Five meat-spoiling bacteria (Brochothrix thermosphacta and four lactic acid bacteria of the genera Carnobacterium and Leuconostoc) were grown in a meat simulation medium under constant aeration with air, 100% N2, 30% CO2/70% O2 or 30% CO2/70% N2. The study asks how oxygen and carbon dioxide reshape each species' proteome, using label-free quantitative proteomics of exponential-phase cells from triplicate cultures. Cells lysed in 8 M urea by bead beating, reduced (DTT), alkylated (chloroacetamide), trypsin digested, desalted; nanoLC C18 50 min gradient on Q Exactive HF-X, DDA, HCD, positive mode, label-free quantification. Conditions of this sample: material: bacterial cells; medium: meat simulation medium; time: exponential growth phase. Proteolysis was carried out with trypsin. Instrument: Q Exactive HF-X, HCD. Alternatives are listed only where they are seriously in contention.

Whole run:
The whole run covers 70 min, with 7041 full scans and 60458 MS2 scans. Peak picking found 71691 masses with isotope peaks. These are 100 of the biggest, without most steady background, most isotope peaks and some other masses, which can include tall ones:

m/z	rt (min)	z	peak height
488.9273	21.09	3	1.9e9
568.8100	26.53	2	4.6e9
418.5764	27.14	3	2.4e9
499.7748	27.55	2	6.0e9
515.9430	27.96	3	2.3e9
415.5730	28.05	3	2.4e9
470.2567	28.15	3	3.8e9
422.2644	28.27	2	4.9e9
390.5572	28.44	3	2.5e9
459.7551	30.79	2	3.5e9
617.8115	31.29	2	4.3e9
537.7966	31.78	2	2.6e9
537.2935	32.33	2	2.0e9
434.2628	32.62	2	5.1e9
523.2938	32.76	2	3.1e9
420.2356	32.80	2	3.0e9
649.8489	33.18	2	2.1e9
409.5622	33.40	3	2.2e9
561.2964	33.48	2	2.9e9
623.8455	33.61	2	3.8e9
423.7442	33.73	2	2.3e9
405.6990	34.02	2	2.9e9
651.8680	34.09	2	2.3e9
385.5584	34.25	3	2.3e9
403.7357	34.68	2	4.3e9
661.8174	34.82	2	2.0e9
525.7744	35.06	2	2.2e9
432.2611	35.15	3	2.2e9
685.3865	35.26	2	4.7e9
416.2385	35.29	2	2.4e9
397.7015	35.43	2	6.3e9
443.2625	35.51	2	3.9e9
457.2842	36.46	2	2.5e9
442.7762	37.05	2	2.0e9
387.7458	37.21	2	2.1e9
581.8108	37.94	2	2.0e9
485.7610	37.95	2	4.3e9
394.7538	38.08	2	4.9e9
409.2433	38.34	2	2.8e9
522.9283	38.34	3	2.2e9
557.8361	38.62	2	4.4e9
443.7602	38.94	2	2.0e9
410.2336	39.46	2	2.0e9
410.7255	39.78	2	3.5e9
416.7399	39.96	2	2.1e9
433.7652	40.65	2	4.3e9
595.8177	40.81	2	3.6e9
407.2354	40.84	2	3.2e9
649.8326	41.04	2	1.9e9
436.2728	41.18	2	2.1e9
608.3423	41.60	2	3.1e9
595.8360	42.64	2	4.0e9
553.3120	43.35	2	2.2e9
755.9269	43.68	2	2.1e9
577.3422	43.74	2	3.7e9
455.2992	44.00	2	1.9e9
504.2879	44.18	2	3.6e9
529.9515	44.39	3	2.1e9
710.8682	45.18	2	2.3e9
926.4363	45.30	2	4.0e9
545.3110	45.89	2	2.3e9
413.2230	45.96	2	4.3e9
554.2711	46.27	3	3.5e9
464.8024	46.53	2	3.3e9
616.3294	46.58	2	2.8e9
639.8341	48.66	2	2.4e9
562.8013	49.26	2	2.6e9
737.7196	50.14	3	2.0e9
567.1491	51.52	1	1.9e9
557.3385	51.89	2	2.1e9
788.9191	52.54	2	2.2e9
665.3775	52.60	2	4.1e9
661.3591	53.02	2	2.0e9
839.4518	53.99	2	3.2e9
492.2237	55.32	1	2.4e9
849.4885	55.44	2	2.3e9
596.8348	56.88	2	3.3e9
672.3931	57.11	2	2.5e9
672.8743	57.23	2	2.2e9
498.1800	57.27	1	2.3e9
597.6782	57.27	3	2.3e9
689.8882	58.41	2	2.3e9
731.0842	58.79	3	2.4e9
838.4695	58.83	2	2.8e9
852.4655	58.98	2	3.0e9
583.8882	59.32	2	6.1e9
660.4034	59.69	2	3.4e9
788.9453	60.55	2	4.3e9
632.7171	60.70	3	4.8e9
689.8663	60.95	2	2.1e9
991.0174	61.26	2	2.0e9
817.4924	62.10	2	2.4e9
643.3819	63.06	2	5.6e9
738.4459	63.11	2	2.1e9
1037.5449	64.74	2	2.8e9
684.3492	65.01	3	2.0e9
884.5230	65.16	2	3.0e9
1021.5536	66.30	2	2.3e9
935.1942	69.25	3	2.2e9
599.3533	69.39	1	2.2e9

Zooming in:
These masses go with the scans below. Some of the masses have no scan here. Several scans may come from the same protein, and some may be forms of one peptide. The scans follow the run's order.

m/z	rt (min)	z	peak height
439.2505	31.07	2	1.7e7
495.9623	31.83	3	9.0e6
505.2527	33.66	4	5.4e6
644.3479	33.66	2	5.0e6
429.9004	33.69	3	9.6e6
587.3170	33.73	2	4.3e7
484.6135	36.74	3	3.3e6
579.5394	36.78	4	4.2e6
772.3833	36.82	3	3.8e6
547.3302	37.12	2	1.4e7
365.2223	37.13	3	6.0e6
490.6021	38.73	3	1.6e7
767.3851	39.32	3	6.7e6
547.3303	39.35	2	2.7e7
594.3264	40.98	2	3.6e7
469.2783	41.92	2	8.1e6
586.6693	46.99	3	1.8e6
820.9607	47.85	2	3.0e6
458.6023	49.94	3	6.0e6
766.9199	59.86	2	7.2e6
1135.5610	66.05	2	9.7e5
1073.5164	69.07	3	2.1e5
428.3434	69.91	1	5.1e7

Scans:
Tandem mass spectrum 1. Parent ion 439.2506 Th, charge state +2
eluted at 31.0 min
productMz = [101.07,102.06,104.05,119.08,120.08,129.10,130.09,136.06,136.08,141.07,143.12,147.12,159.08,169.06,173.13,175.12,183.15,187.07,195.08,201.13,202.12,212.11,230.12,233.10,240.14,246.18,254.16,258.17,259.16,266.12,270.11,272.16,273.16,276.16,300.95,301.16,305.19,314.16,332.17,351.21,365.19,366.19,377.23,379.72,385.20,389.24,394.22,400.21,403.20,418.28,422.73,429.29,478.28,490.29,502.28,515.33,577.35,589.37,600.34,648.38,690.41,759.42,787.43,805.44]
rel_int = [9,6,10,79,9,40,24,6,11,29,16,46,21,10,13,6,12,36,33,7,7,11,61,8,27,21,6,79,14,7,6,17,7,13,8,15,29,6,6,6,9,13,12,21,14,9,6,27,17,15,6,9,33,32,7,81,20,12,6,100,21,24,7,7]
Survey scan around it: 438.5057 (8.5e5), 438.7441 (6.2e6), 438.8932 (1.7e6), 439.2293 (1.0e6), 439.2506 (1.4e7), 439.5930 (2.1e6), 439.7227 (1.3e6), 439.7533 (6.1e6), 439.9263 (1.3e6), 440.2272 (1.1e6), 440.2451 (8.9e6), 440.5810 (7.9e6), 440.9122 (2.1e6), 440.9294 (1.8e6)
Peaks accounted for:
147.12,y(1)+
246.18,y(2)+
377.23,y(3)+
478.28,y(4)+
577.35,y(5)+
648.38,y(6)+
230.12,b(2)+
301.16,b(3)+
129.10,y(1)-H2O+
130.09,y(1)-NH3+
759.42,y(7)-NH3+
379.72,y(7)-H2O++
212.11,b(2)-H2O+
202.12,a(2)+
272.16,AVT internal
314.16,VTM-H2O internal
332.17,VTM internal
403.20,AVTM internal
101.07,imm Q
104.05,imm M
Interpretation: TQAVTMVK - 99%
Source protein: Pseudouridine synthase (rluD, A0A1D2LDF9)
Further peaks fit a co-eluting peptide: ADTVTLEK (2+), giving b(2)+ 187.07, y(2)+ 276.16, y(3)+ 389.24, y(4)+ 490.29, y(5)+ 589.37, y(6)+ 690.41, y(7)+ 805.44

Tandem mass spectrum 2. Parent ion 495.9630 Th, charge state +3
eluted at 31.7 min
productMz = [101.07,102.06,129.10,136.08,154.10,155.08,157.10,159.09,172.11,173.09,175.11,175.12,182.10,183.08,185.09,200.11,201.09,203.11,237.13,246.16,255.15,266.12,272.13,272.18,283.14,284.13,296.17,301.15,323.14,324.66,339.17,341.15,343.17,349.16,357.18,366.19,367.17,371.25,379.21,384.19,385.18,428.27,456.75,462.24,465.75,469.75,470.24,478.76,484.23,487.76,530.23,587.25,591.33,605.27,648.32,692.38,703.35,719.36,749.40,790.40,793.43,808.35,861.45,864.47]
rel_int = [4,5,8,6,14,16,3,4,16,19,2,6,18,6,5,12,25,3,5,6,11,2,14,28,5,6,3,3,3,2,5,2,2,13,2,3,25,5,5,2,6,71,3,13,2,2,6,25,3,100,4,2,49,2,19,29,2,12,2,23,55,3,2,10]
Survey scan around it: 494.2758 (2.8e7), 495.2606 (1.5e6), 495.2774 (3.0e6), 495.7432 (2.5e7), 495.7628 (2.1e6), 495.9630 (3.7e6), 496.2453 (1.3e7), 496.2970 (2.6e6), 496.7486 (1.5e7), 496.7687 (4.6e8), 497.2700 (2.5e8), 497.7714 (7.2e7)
Peaks accounted for: no assignments
Interpretation: not identified

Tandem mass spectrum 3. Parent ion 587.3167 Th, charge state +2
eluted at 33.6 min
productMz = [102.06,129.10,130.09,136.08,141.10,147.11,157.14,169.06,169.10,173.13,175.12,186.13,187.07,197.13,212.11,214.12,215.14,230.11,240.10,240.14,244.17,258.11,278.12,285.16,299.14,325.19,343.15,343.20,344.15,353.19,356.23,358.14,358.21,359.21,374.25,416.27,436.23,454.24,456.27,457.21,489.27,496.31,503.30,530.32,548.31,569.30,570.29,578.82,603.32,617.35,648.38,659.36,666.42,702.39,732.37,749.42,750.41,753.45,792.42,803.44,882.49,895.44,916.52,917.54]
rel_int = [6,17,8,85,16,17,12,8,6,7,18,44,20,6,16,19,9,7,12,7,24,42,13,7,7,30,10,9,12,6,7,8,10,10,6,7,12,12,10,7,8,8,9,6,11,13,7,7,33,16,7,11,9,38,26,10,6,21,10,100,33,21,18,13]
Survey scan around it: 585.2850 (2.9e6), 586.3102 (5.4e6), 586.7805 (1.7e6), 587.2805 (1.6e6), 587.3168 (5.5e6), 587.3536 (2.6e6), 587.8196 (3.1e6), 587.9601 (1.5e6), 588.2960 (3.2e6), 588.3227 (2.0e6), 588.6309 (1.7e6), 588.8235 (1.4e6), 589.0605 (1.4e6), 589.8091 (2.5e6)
Peaks accounted for:
147.11,y(1)+
374.25,y(3)+
489.27,y(4)+
603.32,y(5)+
702.39,y(6)+
803.44,y(7)+
916.52,y(8)+
187.07,b(2)+
258.11,b(3)+
129.10,y(1)-H2O+
130.09,y(1)-NH3+
356.23,y(3)-H2O+
169.06,b(2)-H2O+
240.10,b(3)-H2O+
353.19,b(4)-H2O+
454.24,b(5)-H2O+
102.06,a(1)+
230.11,a(3)+
343.20,GAIT internal
358.14,NDQ internal
457.21,VNDQ internal
Interpretation: EGAITVNDQVK - 99%
Source protein: Pseudouridine synthase (rluD, A0A1D2LDF9)

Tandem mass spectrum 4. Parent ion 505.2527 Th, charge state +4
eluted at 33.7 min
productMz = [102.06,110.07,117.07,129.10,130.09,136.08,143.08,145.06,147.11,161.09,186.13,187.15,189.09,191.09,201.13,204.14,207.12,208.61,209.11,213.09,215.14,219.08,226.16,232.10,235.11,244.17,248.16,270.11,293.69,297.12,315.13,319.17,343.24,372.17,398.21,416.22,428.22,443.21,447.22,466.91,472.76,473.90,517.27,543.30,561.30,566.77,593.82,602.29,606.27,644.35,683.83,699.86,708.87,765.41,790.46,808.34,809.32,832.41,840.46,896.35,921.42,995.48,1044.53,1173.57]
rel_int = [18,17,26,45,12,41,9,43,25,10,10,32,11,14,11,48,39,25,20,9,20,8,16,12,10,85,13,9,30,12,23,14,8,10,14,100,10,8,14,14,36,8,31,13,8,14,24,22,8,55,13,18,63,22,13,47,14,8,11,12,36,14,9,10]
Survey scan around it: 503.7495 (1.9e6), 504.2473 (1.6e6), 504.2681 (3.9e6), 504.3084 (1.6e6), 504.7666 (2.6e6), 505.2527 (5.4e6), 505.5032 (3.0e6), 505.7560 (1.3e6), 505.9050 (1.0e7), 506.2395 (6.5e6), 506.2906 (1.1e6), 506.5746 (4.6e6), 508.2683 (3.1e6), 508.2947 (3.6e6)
Peaks accounted for: no assignments
Interpretation: none found

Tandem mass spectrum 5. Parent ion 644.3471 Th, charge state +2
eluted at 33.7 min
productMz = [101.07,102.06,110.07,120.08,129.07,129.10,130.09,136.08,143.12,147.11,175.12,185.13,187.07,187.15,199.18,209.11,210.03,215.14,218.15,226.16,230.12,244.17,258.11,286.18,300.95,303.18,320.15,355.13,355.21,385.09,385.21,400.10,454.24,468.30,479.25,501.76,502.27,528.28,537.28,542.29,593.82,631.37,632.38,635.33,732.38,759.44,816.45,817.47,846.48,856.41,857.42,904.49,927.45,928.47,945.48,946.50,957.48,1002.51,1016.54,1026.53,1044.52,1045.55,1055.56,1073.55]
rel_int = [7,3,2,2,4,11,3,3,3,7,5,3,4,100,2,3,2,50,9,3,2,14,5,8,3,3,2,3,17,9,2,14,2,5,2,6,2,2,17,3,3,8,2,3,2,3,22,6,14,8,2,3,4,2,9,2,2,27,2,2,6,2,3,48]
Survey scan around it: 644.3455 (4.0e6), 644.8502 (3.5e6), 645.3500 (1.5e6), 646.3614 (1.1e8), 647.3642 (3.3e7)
Peaks accounted for:
147.11,y(1)+
218.15,y(2)+
355.21,y(3)+
468.30,y(4)+
631.37,y(5)+
816.45,y(7)+
1002.51,y(9)+
501.76,y(9)++
1073.55,y(10)+
537.28,y(10)++
593.82,y(11)++
215.14,b(2)+
286.18,b(3)+
129.10,y(1)-H2O+
130.09,y(1)-NH3+
928.47,y(8)-NH3+
454.24,b(5)-H2O+
187.15,a(2)+
129.07,AG internal
185.13,LA internal
187.07,GE internal
209.11,HA internal
258.11,AGE internal
101.07,imm Q
102.06,imm E
110.07,imm H
136.08,imm Y
Interpretation: TLAGEGQYLHAK - 99%
Source protein: Pseudouridine synthase (rluD, A0A1D2LDF9)

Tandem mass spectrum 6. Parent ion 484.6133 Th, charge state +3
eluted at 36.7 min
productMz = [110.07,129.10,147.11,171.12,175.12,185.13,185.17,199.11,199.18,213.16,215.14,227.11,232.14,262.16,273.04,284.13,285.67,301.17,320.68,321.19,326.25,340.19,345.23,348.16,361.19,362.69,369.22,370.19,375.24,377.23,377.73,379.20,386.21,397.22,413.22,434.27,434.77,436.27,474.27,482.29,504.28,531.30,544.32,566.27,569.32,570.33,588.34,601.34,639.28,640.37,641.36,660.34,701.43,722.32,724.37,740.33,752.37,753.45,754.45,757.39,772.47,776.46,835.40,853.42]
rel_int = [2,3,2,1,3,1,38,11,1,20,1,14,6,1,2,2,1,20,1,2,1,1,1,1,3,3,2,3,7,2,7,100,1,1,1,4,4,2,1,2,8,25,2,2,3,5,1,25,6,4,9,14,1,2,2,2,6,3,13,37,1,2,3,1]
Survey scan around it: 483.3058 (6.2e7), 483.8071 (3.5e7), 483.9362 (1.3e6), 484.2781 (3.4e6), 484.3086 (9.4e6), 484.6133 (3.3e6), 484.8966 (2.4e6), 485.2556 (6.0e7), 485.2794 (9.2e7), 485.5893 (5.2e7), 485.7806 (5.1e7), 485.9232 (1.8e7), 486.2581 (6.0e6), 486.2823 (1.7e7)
Peaks accounted for:
147.11,y(1)+
588.34,y(5)+
701.43,y(6)+
772.47,y(7)+
566.27,b(5)+
340.19,b(6)++
129.10,y(1)-H2O+
285.67,y(5)-H2O++
754.45,y(7)-H2O+
377.73,y(7)-H2O++
434.27,y(8)-H2O++
110.07,imm H
434.77,y(8)-H2O++ M+1
Interpretation: NDKAHLALAQELK picked at isotope +1 - 65%
Source protein: Pseudouridine synthase (rluD, A0A1D2LDF9), if the peptide is right

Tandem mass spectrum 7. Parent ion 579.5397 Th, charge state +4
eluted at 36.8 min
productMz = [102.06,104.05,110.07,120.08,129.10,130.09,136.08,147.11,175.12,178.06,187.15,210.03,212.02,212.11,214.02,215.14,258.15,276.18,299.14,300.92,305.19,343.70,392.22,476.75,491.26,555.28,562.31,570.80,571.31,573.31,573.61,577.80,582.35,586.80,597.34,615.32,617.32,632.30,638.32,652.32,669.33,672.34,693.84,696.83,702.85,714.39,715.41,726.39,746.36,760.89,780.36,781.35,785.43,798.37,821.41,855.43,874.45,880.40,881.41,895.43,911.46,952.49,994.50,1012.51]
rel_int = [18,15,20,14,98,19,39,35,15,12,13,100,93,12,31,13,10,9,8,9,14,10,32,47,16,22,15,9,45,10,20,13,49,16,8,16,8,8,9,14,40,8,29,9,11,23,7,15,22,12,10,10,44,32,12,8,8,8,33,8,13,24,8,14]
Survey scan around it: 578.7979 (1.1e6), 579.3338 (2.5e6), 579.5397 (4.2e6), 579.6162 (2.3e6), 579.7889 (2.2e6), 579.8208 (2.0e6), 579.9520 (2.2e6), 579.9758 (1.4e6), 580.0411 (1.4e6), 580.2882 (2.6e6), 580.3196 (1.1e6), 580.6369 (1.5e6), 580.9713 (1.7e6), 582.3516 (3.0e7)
Peaks accounted for:
147.11,y(1)+
305.19,y(3)+
392.22,y(4)+
555.28,y(5)+
669.33,y(6)+
798.37,y(7)+
911.46,y(8)+
1012.51,y(9)+
617.32,b(5)+
746.36,b(6)+
874.45,b(7)+
586.80,b(10)++
652.32,b(11)++
702.85,b(12)++
129.10,y(1)-H2O+
130.09,y(1)-NH3+
780.36,y(7)-H2O+
781.35,y(7)-NH3+
994.50,y(9)-H2O+
577.80,b(10)-H2O++
693.84,b(12)-H2O++
299.14,PNS internal
102.06,imm E
104.05,imm M
136.08,imm Y
Interpretation: AREM[Oxidation]LEKPNSMTLENYSSAK - 99%
Source protein: DNA-directed RNA polymerase subunit omega (rpoZ, A0A291KIU7)

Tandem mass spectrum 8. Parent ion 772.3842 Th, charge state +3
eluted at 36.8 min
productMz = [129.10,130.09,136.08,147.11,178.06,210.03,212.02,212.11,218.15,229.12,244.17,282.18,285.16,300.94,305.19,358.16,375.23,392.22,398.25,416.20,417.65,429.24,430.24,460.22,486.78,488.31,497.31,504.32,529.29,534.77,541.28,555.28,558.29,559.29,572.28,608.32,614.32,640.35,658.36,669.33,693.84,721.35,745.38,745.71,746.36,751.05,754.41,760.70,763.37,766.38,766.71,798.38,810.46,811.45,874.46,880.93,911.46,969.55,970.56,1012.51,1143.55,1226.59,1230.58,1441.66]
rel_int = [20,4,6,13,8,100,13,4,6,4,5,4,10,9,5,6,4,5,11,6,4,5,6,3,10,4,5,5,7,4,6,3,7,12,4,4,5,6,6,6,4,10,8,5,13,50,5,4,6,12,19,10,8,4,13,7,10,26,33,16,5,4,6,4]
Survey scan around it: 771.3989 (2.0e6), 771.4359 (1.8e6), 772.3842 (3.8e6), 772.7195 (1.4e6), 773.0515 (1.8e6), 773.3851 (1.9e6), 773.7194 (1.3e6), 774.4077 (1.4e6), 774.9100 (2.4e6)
The same neutral mass as scan 7, at another charge and at about the same time. Recurring here: that scan's y(1)+, y(3)+, y(4)+, y(5)+, y(6)+, y(7)+, y(8)+ and y(9)+.
Peaks accounted for:
147.11,y(1)+
218.15,y(2)+
305.19,y(3)+
392.22,y(4)+
555.28,y(5)+
669.33,y(6)+
798.38,y(7)+
911.46,y(8)+
1012.51,y(9)+
1143.55,y(10)+
572.28,y(10)++
1230.58,y(11)+
721.35,y(13)++
746.36,b(6)+
874.46,b(7)+
880.93,b(15)++
129.10,y(1)-H2O+
130.09,y(1)-NH3+
810.46,b(7)-CH4SO+
534.77,b(9)-NH3++
693.84,b(12)-H2O++
751.05,p-CH4SO+++
766.38,p-H2O+++
766.71,p-NH3+++
136.08,imm Y
Interpretation: AREM[Oxidation]LEKPNSMTLENYSSAK - 99%
Source protein: DNA-directed RNA polymerase subunit omega (rpoZ, A0A291KIU7)

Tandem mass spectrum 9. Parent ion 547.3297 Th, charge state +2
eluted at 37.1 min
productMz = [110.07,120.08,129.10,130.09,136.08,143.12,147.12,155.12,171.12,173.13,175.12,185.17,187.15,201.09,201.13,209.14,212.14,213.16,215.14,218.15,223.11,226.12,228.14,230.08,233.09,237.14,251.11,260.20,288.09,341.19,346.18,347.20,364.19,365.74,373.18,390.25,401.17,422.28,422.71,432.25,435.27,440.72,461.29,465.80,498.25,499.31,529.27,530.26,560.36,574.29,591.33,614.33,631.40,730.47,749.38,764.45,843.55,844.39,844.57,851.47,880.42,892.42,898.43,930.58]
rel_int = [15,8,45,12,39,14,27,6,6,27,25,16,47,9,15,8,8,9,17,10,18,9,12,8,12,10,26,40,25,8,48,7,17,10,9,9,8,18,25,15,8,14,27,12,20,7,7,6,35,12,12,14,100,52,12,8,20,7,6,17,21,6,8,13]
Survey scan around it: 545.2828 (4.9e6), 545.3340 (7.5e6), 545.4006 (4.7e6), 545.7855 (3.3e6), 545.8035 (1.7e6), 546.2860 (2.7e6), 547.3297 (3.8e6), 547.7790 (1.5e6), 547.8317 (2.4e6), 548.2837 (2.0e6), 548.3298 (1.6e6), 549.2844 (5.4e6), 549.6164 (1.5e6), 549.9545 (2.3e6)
Peaks accounted for:
175.12,y(1)+
390.25,y(3)+
461.29,y(4)+
560.36,y(5)+
631.40,y(6)+
730.47,y(7)+
365.74,y(7)++
843.55,y(8)+
422.28,y(8)++
930.58,y(9)+
465.80,y(9)++
251.11,b(2)+
364.19,b(3)+
233.09,b(2)-H2O+
346.18,b(3)-H2O+
223.11,a(2)+
143.12,VA-CO internal
171.12,VA internal
173.13,SL-CO internal
185.17,LV-CO internal
201.13,SL internal
213.16,LV internal
136.08,imm Y
Interpretation: YSLVAVASKR - 99%
Source protein: DNA-directed RNA polymerase subunit omega (rpoZ, A0A291KIU7)

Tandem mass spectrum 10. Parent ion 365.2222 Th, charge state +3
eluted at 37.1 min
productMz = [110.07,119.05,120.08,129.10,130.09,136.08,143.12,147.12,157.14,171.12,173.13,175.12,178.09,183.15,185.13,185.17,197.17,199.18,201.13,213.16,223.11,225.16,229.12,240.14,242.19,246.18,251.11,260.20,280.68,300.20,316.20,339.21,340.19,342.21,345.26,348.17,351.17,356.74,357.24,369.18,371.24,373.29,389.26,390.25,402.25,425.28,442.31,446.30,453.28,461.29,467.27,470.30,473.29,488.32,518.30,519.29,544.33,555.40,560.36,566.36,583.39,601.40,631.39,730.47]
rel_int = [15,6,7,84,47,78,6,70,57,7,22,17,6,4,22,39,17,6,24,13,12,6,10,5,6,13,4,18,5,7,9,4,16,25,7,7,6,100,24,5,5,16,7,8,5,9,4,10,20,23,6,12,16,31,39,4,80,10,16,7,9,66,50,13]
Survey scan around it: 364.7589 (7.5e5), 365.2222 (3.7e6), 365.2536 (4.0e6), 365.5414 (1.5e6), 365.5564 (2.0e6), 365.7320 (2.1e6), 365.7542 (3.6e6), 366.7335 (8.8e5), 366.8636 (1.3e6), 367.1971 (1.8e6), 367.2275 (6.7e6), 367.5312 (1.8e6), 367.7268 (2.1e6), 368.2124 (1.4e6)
Same neutral mass as scan 9, at another charge and at about the same time. Shared peaks include scan 9's b(2)+, y(1)+, y(3)+, y(4)+, y(5)+, y(6)+ and y(7)+.
Peaks accounted for:
175.12,y(1)+
390.25,y(3)+
461.29,y(4)+
560.36,y(5)+
280.68,y(5)++
631.39,y(6)+
316.20,y(6)++
730.47,y(7)+
251.11,b(2)+
223.11,a(2)+
136.08,imm Y
Interpretation: YSLVAVASKR - 99%
Source protein: DNA-directed RNA polymerase subunit omega (rpoZ, A0A291KIU7)

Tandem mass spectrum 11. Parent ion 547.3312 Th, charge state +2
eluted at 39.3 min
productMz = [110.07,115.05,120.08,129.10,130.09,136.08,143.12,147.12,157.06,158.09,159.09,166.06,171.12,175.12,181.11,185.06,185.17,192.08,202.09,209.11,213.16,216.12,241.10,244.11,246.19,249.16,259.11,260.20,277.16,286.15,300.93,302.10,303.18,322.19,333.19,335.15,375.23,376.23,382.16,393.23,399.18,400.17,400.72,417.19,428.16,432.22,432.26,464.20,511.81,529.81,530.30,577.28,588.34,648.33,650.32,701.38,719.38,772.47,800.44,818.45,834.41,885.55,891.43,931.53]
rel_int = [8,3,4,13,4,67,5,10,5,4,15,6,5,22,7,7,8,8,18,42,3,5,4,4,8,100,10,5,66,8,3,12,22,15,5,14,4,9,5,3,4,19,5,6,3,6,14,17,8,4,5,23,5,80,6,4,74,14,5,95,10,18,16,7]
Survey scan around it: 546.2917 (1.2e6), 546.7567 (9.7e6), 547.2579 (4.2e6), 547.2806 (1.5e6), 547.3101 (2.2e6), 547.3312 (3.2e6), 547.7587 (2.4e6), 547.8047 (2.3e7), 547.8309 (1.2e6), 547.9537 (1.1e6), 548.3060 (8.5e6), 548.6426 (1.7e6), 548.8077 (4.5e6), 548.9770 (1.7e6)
Peaks accounted for:
147.12,y(1)+
260.20,y(2)+
588.34,y(5)+
772.47,y(7)+
885.55,y(8)+
511.81,y(9)++
209.11,b(2)+
322.19,b(3)+
393.23,b(4)+
129.10,y(1)-H2O+
130.09,y(1)-NH3+
181.11,a(2)+
110.07,imm H
Interpretation: AHLALAQELK - 90%
Source protein: Pseudouridine synthase (rluD, A0A1D2LDF9)

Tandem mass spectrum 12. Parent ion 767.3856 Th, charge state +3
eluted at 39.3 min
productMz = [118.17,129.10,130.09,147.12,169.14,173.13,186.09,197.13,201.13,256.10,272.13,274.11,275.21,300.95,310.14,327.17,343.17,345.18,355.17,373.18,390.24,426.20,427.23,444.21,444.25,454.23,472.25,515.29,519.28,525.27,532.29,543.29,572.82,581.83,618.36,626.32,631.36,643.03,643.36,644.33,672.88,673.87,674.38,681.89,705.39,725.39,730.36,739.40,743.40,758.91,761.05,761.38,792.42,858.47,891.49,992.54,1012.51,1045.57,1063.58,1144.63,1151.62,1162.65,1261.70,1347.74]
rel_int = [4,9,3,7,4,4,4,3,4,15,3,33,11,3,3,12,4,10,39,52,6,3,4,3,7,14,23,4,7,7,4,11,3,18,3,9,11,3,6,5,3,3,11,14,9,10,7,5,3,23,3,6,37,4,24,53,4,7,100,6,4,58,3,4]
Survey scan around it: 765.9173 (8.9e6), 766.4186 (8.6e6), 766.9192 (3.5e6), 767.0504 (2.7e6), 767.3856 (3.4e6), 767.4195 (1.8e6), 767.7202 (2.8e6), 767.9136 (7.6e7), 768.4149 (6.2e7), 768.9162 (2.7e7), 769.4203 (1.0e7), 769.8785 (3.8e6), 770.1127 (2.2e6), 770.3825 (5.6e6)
Peaks accounted for:
147.12,y(1)+
1012.51,y(9)+
730.36,b(6)+
130.09,y(1)-NH3+
201.13,y(2)-NH3+
761.05,p-H2O+++
761.38,p-H2O+++ M+1
Interpretation: AREMLEKPNSMTLENYSSAK picked at isotope +1 - 35%
Source protein: DNA-directed RNA polymerase subunit omega (rpoZ, A0A291KIU7), if the peptide is right

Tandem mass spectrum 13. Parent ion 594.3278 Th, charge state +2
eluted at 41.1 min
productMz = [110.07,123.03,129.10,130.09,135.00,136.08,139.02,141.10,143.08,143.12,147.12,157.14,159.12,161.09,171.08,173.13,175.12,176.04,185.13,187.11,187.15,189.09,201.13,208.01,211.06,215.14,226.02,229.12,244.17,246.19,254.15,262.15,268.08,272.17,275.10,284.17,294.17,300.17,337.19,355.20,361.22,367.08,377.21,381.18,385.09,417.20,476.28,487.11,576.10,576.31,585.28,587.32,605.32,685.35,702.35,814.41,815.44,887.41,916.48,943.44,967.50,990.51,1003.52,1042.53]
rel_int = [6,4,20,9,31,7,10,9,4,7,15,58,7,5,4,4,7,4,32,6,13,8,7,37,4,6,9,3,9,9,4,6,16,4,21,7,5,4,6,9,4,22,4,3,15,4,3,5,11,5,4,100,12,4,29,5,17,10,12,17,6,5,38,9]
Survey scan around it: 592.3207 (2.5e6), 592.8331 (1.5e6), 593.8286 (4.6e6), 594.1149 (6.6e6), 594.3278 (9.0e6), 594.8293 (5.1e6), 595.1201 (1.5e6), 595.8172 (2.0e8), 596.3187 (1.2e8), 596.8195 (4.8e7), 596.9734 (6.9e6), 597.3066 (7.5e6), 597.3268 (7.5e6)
Peaks accounted for:
175.12,y(1)+
262.15,y(2)+
361.22,y(3)+
587.32,y(5)+
294.17,y(5)++
702.35,y(6)+
815.44,y(7)+
916.48,y(8)+
1003.52,y(9)+
185.13,b(2)+
272.17,b(3)+
254.15,b(3)-H2O+
355.20,b(4)-H2O+
157.14,a(2)+
244.17,a(3)+
159.12,VS-CO internal
161.09,ST-CO internal
171.08,ST-H2O internal
173.13,LS-CO internal
187.11,VS internal
187.15,TL-CO internal
189.09,ST internal
201.13,LS internal
215.14,TL internal
229.12,LD internal
417.20,STLD internal
Interpretation: ALSTLDPEVSR - 99%
Source protein: Pseudouridine synthase (rluD, A0A1D2LDF9)

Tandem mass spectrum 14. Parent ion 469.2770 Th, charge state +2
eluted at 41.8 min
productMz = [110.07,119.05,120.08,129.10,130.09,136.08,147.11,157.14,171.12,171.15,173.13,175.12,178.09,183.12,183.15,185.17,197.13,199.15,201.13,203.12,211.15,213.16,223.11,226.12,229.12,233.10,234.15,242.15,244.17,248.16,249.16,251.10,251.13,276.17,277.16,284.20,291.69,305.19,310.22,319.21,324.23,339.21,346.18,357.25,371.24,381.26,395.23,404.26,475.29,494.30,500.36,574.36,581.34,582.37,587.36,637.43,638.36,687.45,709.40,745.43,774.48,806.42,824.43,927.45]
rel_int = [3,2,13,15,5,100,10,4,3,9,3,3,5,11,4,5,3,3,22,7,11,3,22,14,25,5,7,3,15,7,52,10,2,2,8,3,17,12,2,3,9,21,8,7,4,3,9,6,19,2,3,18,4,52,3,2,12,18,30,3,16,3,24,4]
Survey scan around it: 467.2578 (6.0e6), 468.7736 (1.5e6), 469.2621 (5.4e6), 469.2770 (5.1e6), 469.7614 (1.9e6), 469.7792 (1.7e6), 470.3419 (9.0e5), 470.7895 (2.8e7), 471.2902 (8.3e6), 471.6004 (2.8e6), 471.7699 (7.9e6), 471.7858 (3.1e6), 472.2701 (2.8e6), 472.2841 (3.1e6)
Relative to scan 10, this peptide measures about 156.11 Da lighter. Shifted by that mass: scan 10's y(3)+ to 234.15 (y(2)+ here), y(4)+ to 305.19 (y(3)+ here), y(5)+ to 404.26 (y(4)+ here), y(6)+ to 475.29 (y(5)+ here), y(7)+ to 574.36 (y(6)+ here).
Peaks accounted for:
147.11,y(1)+
234.15,y(2)+
305.19,y(3)+
404.26,y(4)+
475.29,y(5)+
574.36,y(6)+
687.45,y(7)+
774.48,y(8)+
129.10,y(1)-H2O+
130.09,y(1)-NH3+
233.10,b(2)-H2O+
346.18,b(3)-H2O+
223.11,a(2)+
242.15,AVA internal
284.20,LVA internal
371.24,SLVA internal
136.08,imm Y
Interpretation: YSLVAVASK - 99%
Source protein: DNA-directed RNA polymerase subunit omega (rpoZ, A0A291KIU7)
Further peaks fit a co-eluting peptide: LDAGSVFTK (2+), giving b(2)+ 229.12, y(2)+ 248.16, y(4)+ 494.30, y(5)+ 581.34, y(6)+ 638.36, y(7)+ 709.40, y(8)+ 824.43

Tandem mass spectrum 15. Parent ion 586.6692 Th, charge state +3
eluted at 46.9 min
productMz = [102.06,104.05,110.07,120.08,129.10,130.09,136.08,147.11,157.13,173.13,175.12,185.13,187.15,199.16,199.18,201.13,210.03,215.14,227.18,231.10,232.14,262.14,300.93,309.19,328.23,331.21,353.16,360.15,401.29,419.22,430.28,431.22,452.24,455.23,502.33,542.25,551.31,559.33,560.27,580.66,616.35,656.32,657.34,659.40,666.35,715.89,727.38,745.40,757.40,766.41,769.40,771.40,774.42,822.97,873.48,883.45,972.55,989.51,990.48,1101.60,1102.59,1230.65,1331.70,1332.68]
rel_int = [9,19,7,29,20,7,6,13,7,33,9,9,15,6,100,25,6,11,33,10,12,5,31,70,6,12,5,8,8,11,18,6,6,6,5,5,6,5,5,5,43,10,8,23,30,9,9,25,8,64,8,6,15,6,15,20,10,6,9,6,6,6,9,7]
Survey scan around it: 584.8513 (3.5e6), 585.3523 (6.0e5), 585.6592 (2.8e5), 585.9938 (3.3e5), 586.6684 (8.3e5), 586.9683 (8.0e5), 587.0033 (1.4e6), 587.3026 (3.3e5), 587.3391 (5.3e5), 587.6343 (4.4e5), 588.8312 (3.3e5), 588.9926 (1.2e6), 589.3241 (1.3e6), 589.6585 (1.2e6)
Peaks accounted for:
147.11,y(1)+
262.14,y(2)+
659.40,y(5)+
774.42,y(6)+
873.48,y(7)+
972.55,y(8)+
1101.60,y(9)+
551.31,y(9)++
1230.65,y(10)+
1331.70,y(11)+
666.35,y(11)++
715.89,y(12)++
766.41,y(13)++
822.97,y(14)++
227.18,b(2)+
328.23,b(3)+
129.10,y(1)-H2O+
130.09,y(1)-NH3+
657.34,y(11)-H2O++
757.40,y(13)-H2O++
199.18,a(2)+
580.66,p-H2O+++
360.15,TEE internal
431.22,TVTE internal
102.06,imm E
Interpretation: LITVTEEVVDQRLDK - 99%
Source protein: Pseudouridine synthase (rluD, A0A1D2LDF9)
Further peaks fit a co-eluting peptide: TNHVGFIGGMEGEVVGR (3+), giving y(1)+ 175.12, y(2)+ 232.14, y(3)+ 331.21, b(3)+ 353.16, y(4)+ 430.28, y(5)+ 559.33, y(6)+ 616.35, b(6)+ 656.32, y(7)+ 745.40, b(9)+ 883.45, y(10)+ 990.48

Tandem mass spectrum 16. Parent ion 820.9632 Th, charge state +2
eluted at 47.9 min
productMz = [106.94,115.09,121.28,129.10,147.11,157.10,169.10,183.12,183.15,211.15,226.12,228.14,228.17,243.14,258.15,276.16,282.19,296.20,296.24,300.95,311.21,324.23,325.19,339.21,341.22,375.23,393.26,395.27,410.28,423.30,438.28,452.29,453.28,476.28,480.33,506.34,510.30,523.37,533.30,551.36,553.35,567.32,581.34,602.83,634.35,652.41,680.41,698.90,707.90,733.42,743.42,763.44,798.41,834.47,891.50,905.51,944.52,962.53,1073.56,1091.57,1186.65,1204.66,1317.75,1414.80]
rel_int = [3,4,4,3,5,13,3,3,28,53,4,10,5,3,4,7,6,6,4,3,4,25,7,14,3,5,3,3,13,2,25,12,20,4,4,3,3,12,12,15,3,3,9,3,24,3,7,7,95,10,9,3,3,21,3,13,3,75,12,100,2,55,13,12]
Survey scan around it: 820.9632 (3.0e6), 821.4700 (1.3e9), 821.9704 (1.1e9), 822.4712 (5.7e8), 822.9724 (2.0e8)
Peaks accounted for: no assignments
Interpretation: unassigned

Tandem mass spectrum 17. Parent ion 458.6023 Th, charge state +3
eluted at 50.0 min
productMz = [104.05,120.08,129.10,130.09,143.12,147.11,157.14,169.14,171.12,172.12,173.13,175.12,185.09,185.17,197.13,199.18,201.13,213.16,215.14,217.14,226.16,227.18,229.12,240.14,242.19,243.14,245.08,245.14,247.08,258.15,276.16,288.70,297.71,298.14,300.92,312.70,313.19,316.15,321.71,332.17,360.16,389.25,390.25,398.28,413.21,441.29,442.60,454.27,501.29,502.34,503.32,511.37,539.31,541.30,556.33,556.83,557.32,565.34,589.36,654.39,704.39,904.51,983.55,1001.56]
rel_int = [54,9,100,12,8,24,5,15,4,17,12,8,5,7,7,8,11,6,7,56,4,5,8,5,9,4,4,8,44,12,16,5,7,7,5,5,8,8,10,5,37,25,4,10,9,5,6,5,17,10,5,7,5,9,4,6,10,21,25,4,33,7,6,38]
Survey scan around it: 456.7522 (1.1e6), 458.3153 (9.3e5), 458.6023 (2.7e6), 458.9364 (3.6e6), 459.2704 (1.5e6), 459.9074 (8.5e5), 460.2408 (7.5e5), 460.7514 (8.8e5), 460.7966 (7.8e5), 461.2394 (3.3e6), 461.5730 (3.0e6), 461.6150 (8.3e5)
Peaks accounted for:
147.11,y(1)+
276.16,y(2)+
389.25,y(3)+
502.34,y(4)+
589.36,y(5)+
704.39,y(6)+
904.51,y(8)+
1001.56,y(9)+
501.29,y(9)++
565.34,y(10)++
245.14,b(2)+
557.32,b(5)+
129.10,y(1)-H2O+
130.09,y(1)-NH3+
258.15,y(2)-H2O+
983.55,y(9)-H2O+
556.33,y(10)-H2O++
556.83,y(10)-NH3++
539.31,b(5)-H2O+
541.30,b(10)-NH3++
217.14,a(2)+
173.13,SI-CO internal
185.09,PS internal
199.18,LL-CO internal
201.13,SI internal
215.14,LE-CO internal
226.16,KP internal
227.18,LL internal
229.12,ID internal
242.19,IK internal
243.14,LE internal
298.14,SID-H2O internal
313.19,KPS internal
316.15,SID internal
413.21,PSID internal
104.05,imm M
Interpretation: MIKPSIDSLLEK - 99%
Source protein: DNA-directed RNA polymerase subunit omega (rpoZ, A0A291KIU7)

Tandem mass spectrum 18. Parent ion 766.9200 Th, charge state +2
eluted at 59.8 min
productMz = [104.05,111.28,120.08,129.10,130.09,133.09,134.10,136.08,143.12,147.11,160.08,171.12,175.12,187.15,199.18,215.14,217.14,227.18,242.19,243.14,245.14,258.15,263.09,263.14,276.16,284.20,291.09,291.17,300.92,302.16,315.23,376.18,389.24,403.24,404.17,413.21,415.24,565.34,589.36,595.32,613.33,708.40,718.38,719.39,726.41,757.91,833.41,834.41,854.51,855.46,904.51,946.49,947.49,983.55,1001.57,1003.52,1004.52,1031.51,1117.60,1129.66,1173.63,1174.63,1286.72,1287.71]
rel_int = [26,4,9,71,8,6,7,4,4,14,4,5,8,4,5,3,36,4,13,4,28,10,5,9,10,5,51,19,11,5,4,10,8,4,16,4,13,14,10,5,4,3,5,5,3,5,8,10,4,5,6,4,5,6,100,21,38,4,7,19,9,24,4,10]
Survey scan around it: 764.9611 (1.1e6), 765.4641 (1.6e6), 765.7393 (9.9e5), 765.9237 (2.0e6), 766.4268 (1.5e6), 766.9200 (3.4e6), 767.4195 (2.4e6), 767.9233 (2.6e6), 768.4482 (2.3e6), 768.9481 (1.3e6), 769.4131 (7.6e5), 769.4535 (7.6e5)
Relative to scan 17, the neutral mass is about 159.04 Da heavier. The peaks in common include scan 17's y(1)+, y(2)+, y(3)+, y(5)+, y(8)+, y(9)+ and y(10)++. Moved by the same mass: that scan's b(2)+ to 404.17 (b(3)+ here).
Peaks accounted for:
147.11,y(1)+
276.16,y(2)+
389.24,y(3)+
589.36,y(5)+
904.51,y(8)+
1001.57,y(9)+
1129.66,y(10)+
565.34,y(10)++
291.09,b(2)+
404.17,b(3)+
1031.51,b(9)+
129.10,y(1)-H2O+
130.09,y(1)-NH3+
258.15,y(2)-H2O+
983.55,y(9)-H2O+
263.09,a(2)+
376.18,a(3)+
757.91,p-H2O++
199.18,LL-CO internal
215.14,LE-CO internal
217.14,MI-CO internal
227.18,LL internal
242.19,IK internal
243.14,LE internal
245.14,MI internal
413.21,PSID internal
613.33,PSIDSL internal
104.05,imm M
Interpretation: [Formyl]-MMIKPSIDSLLEK - 85%
Source protein: DNA-directed RNA polymerase subunit omega (rpoZ, A0A291KIU7)

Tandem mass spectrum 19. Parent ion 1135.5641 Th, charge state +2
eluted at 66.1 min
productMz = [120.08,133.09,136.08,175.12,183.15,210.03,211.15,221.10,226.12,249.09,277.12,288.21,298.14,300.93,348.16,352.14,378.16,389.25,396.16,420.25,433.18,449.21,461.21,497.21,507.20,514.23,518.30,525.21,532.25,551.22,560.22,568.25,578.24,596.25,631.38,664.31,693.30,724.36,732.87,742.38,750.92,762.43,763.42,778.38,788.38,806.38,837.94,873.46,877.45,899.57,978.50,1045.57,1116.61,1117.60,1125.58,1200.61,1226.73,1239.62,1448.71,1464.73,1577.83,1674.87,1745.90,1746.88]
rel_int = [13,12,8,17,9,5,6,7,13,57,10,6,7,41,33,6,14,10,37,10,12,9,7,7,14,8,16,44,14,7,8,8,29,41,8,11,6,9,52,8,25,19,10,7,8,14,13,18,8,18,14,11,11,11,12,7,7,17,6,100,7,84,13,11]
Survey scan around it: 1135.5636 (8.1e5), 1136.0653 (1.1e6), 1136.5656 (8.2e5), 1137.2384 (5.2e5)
Peaks accounted for:
175.12,y(1)+
288.21,y(2)+
389.25,y(3)+
518.30,y(4)+
631.38,y(5)+
762.43,y(6)+
877.45,y(7)+
978.50,y(8)+
1125.58,y(9)+
1239.62,y(10)+
1464.73,y(12)+
732.87,y(12)++
1577.83,y(13)+
1674.87,y(14)+
837.94,y(14)++
1745.90,y(15)+
873.46,y(15)++
249.09,b(2)+
396.16,b(3)+
525.21,b(4)+
596.25,b(5)+
693.30,b(6)+
806.38,b(7)+
724.36,y(12)-NH3++
378.16,b(3)-H2O+
461.21,b(4)-CH4SO+
507.20,b(4)-H2O+
532.25,b(5)-CH4SO+
578.24,b(5)-H2O+
742.38,b(7)-CH4SO+
788.38,b(7)-H2O+
221.10,a(2)+
497.21,a(4)+
568.25,a(5)+
183.15,PL-CO internal
211.15,PL internal
226.12,PQ internal
277.12,FE internal
348.16,FEA internal
449.21,TFEA internal
120.08,imm F
Interpretation: M[Oxidation]TFEAPLPQNFTDMIETLR - 99%
Source protein: Pseudouridine synthase (rluD, A0A1D2LDF9)

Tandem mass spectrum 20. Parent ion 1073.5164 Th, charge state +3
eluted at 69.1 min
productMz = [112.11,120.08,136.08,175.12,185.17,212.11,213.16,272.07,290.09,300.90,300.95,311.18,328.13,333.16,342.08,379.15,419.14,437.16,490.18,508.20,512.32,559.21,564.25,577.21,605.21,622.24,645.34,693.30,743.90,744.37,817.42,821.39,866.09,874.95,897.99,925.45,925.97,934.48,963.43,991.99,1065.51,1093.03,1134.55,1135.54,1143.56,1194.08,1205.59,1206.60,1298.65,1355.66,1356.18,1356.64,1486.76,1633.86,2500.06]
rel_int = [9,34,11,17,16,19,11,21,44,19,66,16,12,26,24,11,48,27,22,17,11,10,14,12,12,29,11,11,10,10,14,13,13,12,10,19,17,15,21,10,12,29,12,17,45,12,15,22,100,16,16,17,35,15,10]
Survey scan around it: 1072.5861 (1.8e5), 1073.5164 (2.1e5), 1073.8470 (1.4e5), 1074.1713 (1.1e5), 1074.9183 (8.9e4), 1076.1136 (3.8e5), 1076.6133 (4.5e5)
Peaks accounted for:
175.12,y(1)+
564.25,y(4)+
693.30,y(5)+
821.39,y(6)+
934.48,y(7)+
1134.55,y(9)+
1205.59,y(10)+
1486.76,y(13)+
743.90,y(13)++
1633.86,y(14)+
817.42,y(14)++
874.95,y(15)++
925.45,y(16)++
1093.03,y(19)++
1143.56,y(20)++
1298.65,y(23)++
1355.66,y(24)++
290.09,b(2)+
437.16,b(3)+
508.20,b(4)+
622.24,b(5)+
272.07,b(2)-H2O+
419.14,b(3)-H2O+
490.18,b(4)-H2O+
605.21,b(5)-NH3+
212.11,NP internal
311.18,PNV internal
333.16,FAN internal
379.15,C[Carbamidomethyl]FA internal
120.08,imm F
1206.60,y(10)+ M+1
Interpretation: EC[Carbamidomethyl]FANPNVTGFMTDFPALAAEIKEEMER picked at isotope +1 - 99%
Source protein: Glycerophosphodiester phosphodiesterase (CNY62_12165, A0A1D2K7A2)

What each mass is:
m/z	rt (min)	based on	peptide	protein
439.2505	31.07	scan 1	TQAVTMVK	rluD
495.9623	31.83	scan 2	unknown	-
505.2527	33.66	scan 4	unknown	-
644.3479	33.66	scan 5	TLAGEGQYLHAK	rluD
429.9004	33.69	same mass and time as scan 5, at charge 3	TLAGEGQYLHAK	rluD
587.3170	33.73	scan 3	EGAITVNDQVK	rluD
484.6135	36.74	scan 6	NDKAHLALAQELK picked at isotope +1 (uncertain)	rluD, if the peptide is right
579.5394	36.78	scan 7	AREM[Oxidation]LEKPNSMTLENYSSAK	rpoZ
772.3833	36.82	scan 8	AREM[Oxidation]LEKPNSMTLENYSSAK	rpoZ
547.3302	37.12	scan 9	YSLVAVASKR	rpoZ
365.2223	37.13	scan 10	YSLVAVASKR	rpoZ
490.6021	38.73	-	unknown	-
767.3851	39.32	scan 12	AREMLEKPNSMTLENYSSAK picked at isotope +1 (only a guess)	rpoZ, if the peptide is right
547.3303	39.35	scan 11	AHLALAQELK	rluD
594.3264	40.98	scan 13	ALSTLDPEVSR	rluD
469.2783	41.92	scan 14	YSLVAVASK	rpoZ
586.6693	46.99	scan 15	LITVTEEVVDQRLDK	rluD
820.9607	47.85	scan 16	unknown	-
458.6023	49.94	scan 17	MIKPSIDSLLEK	rpoZ
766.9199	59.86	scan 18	[Formyl]-MMIKPSIDSLLEK	rpoZ
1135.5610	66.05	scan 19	M[Oxidation]TFEAPLPQNFTDMIETLR	rluD
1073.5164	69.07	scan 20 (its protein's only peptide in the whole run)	EC[Carbamidomethyl]FANPNVTGFMTDFPALAAEIKEEMER picked at isotope +1	Glycerophosphodiester phosphodiesterase (A0A1D2K7A2) (rests on one peptide)
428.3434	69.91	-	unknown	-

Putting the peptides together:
- Scans 1, 3, 5, 11, 13, 15 and 19: 7 peptides of Pseudouridine synthase (rluD, A0A1D2LDF9). These scans cover residues 5-49, 153-162, 258-269 and 282-300 of its 310 residues. Scan 6 may belong here too.
- Scans 7, 8, 9, 10, 14, 17 and 18: 5 peptides of DNA-directed RNA polymerase subunit omega (rpoZ, A0A291KIU7). These scans cover residues 1-13 and 18-47 of its 71 residues. Scan 12 may belong here too.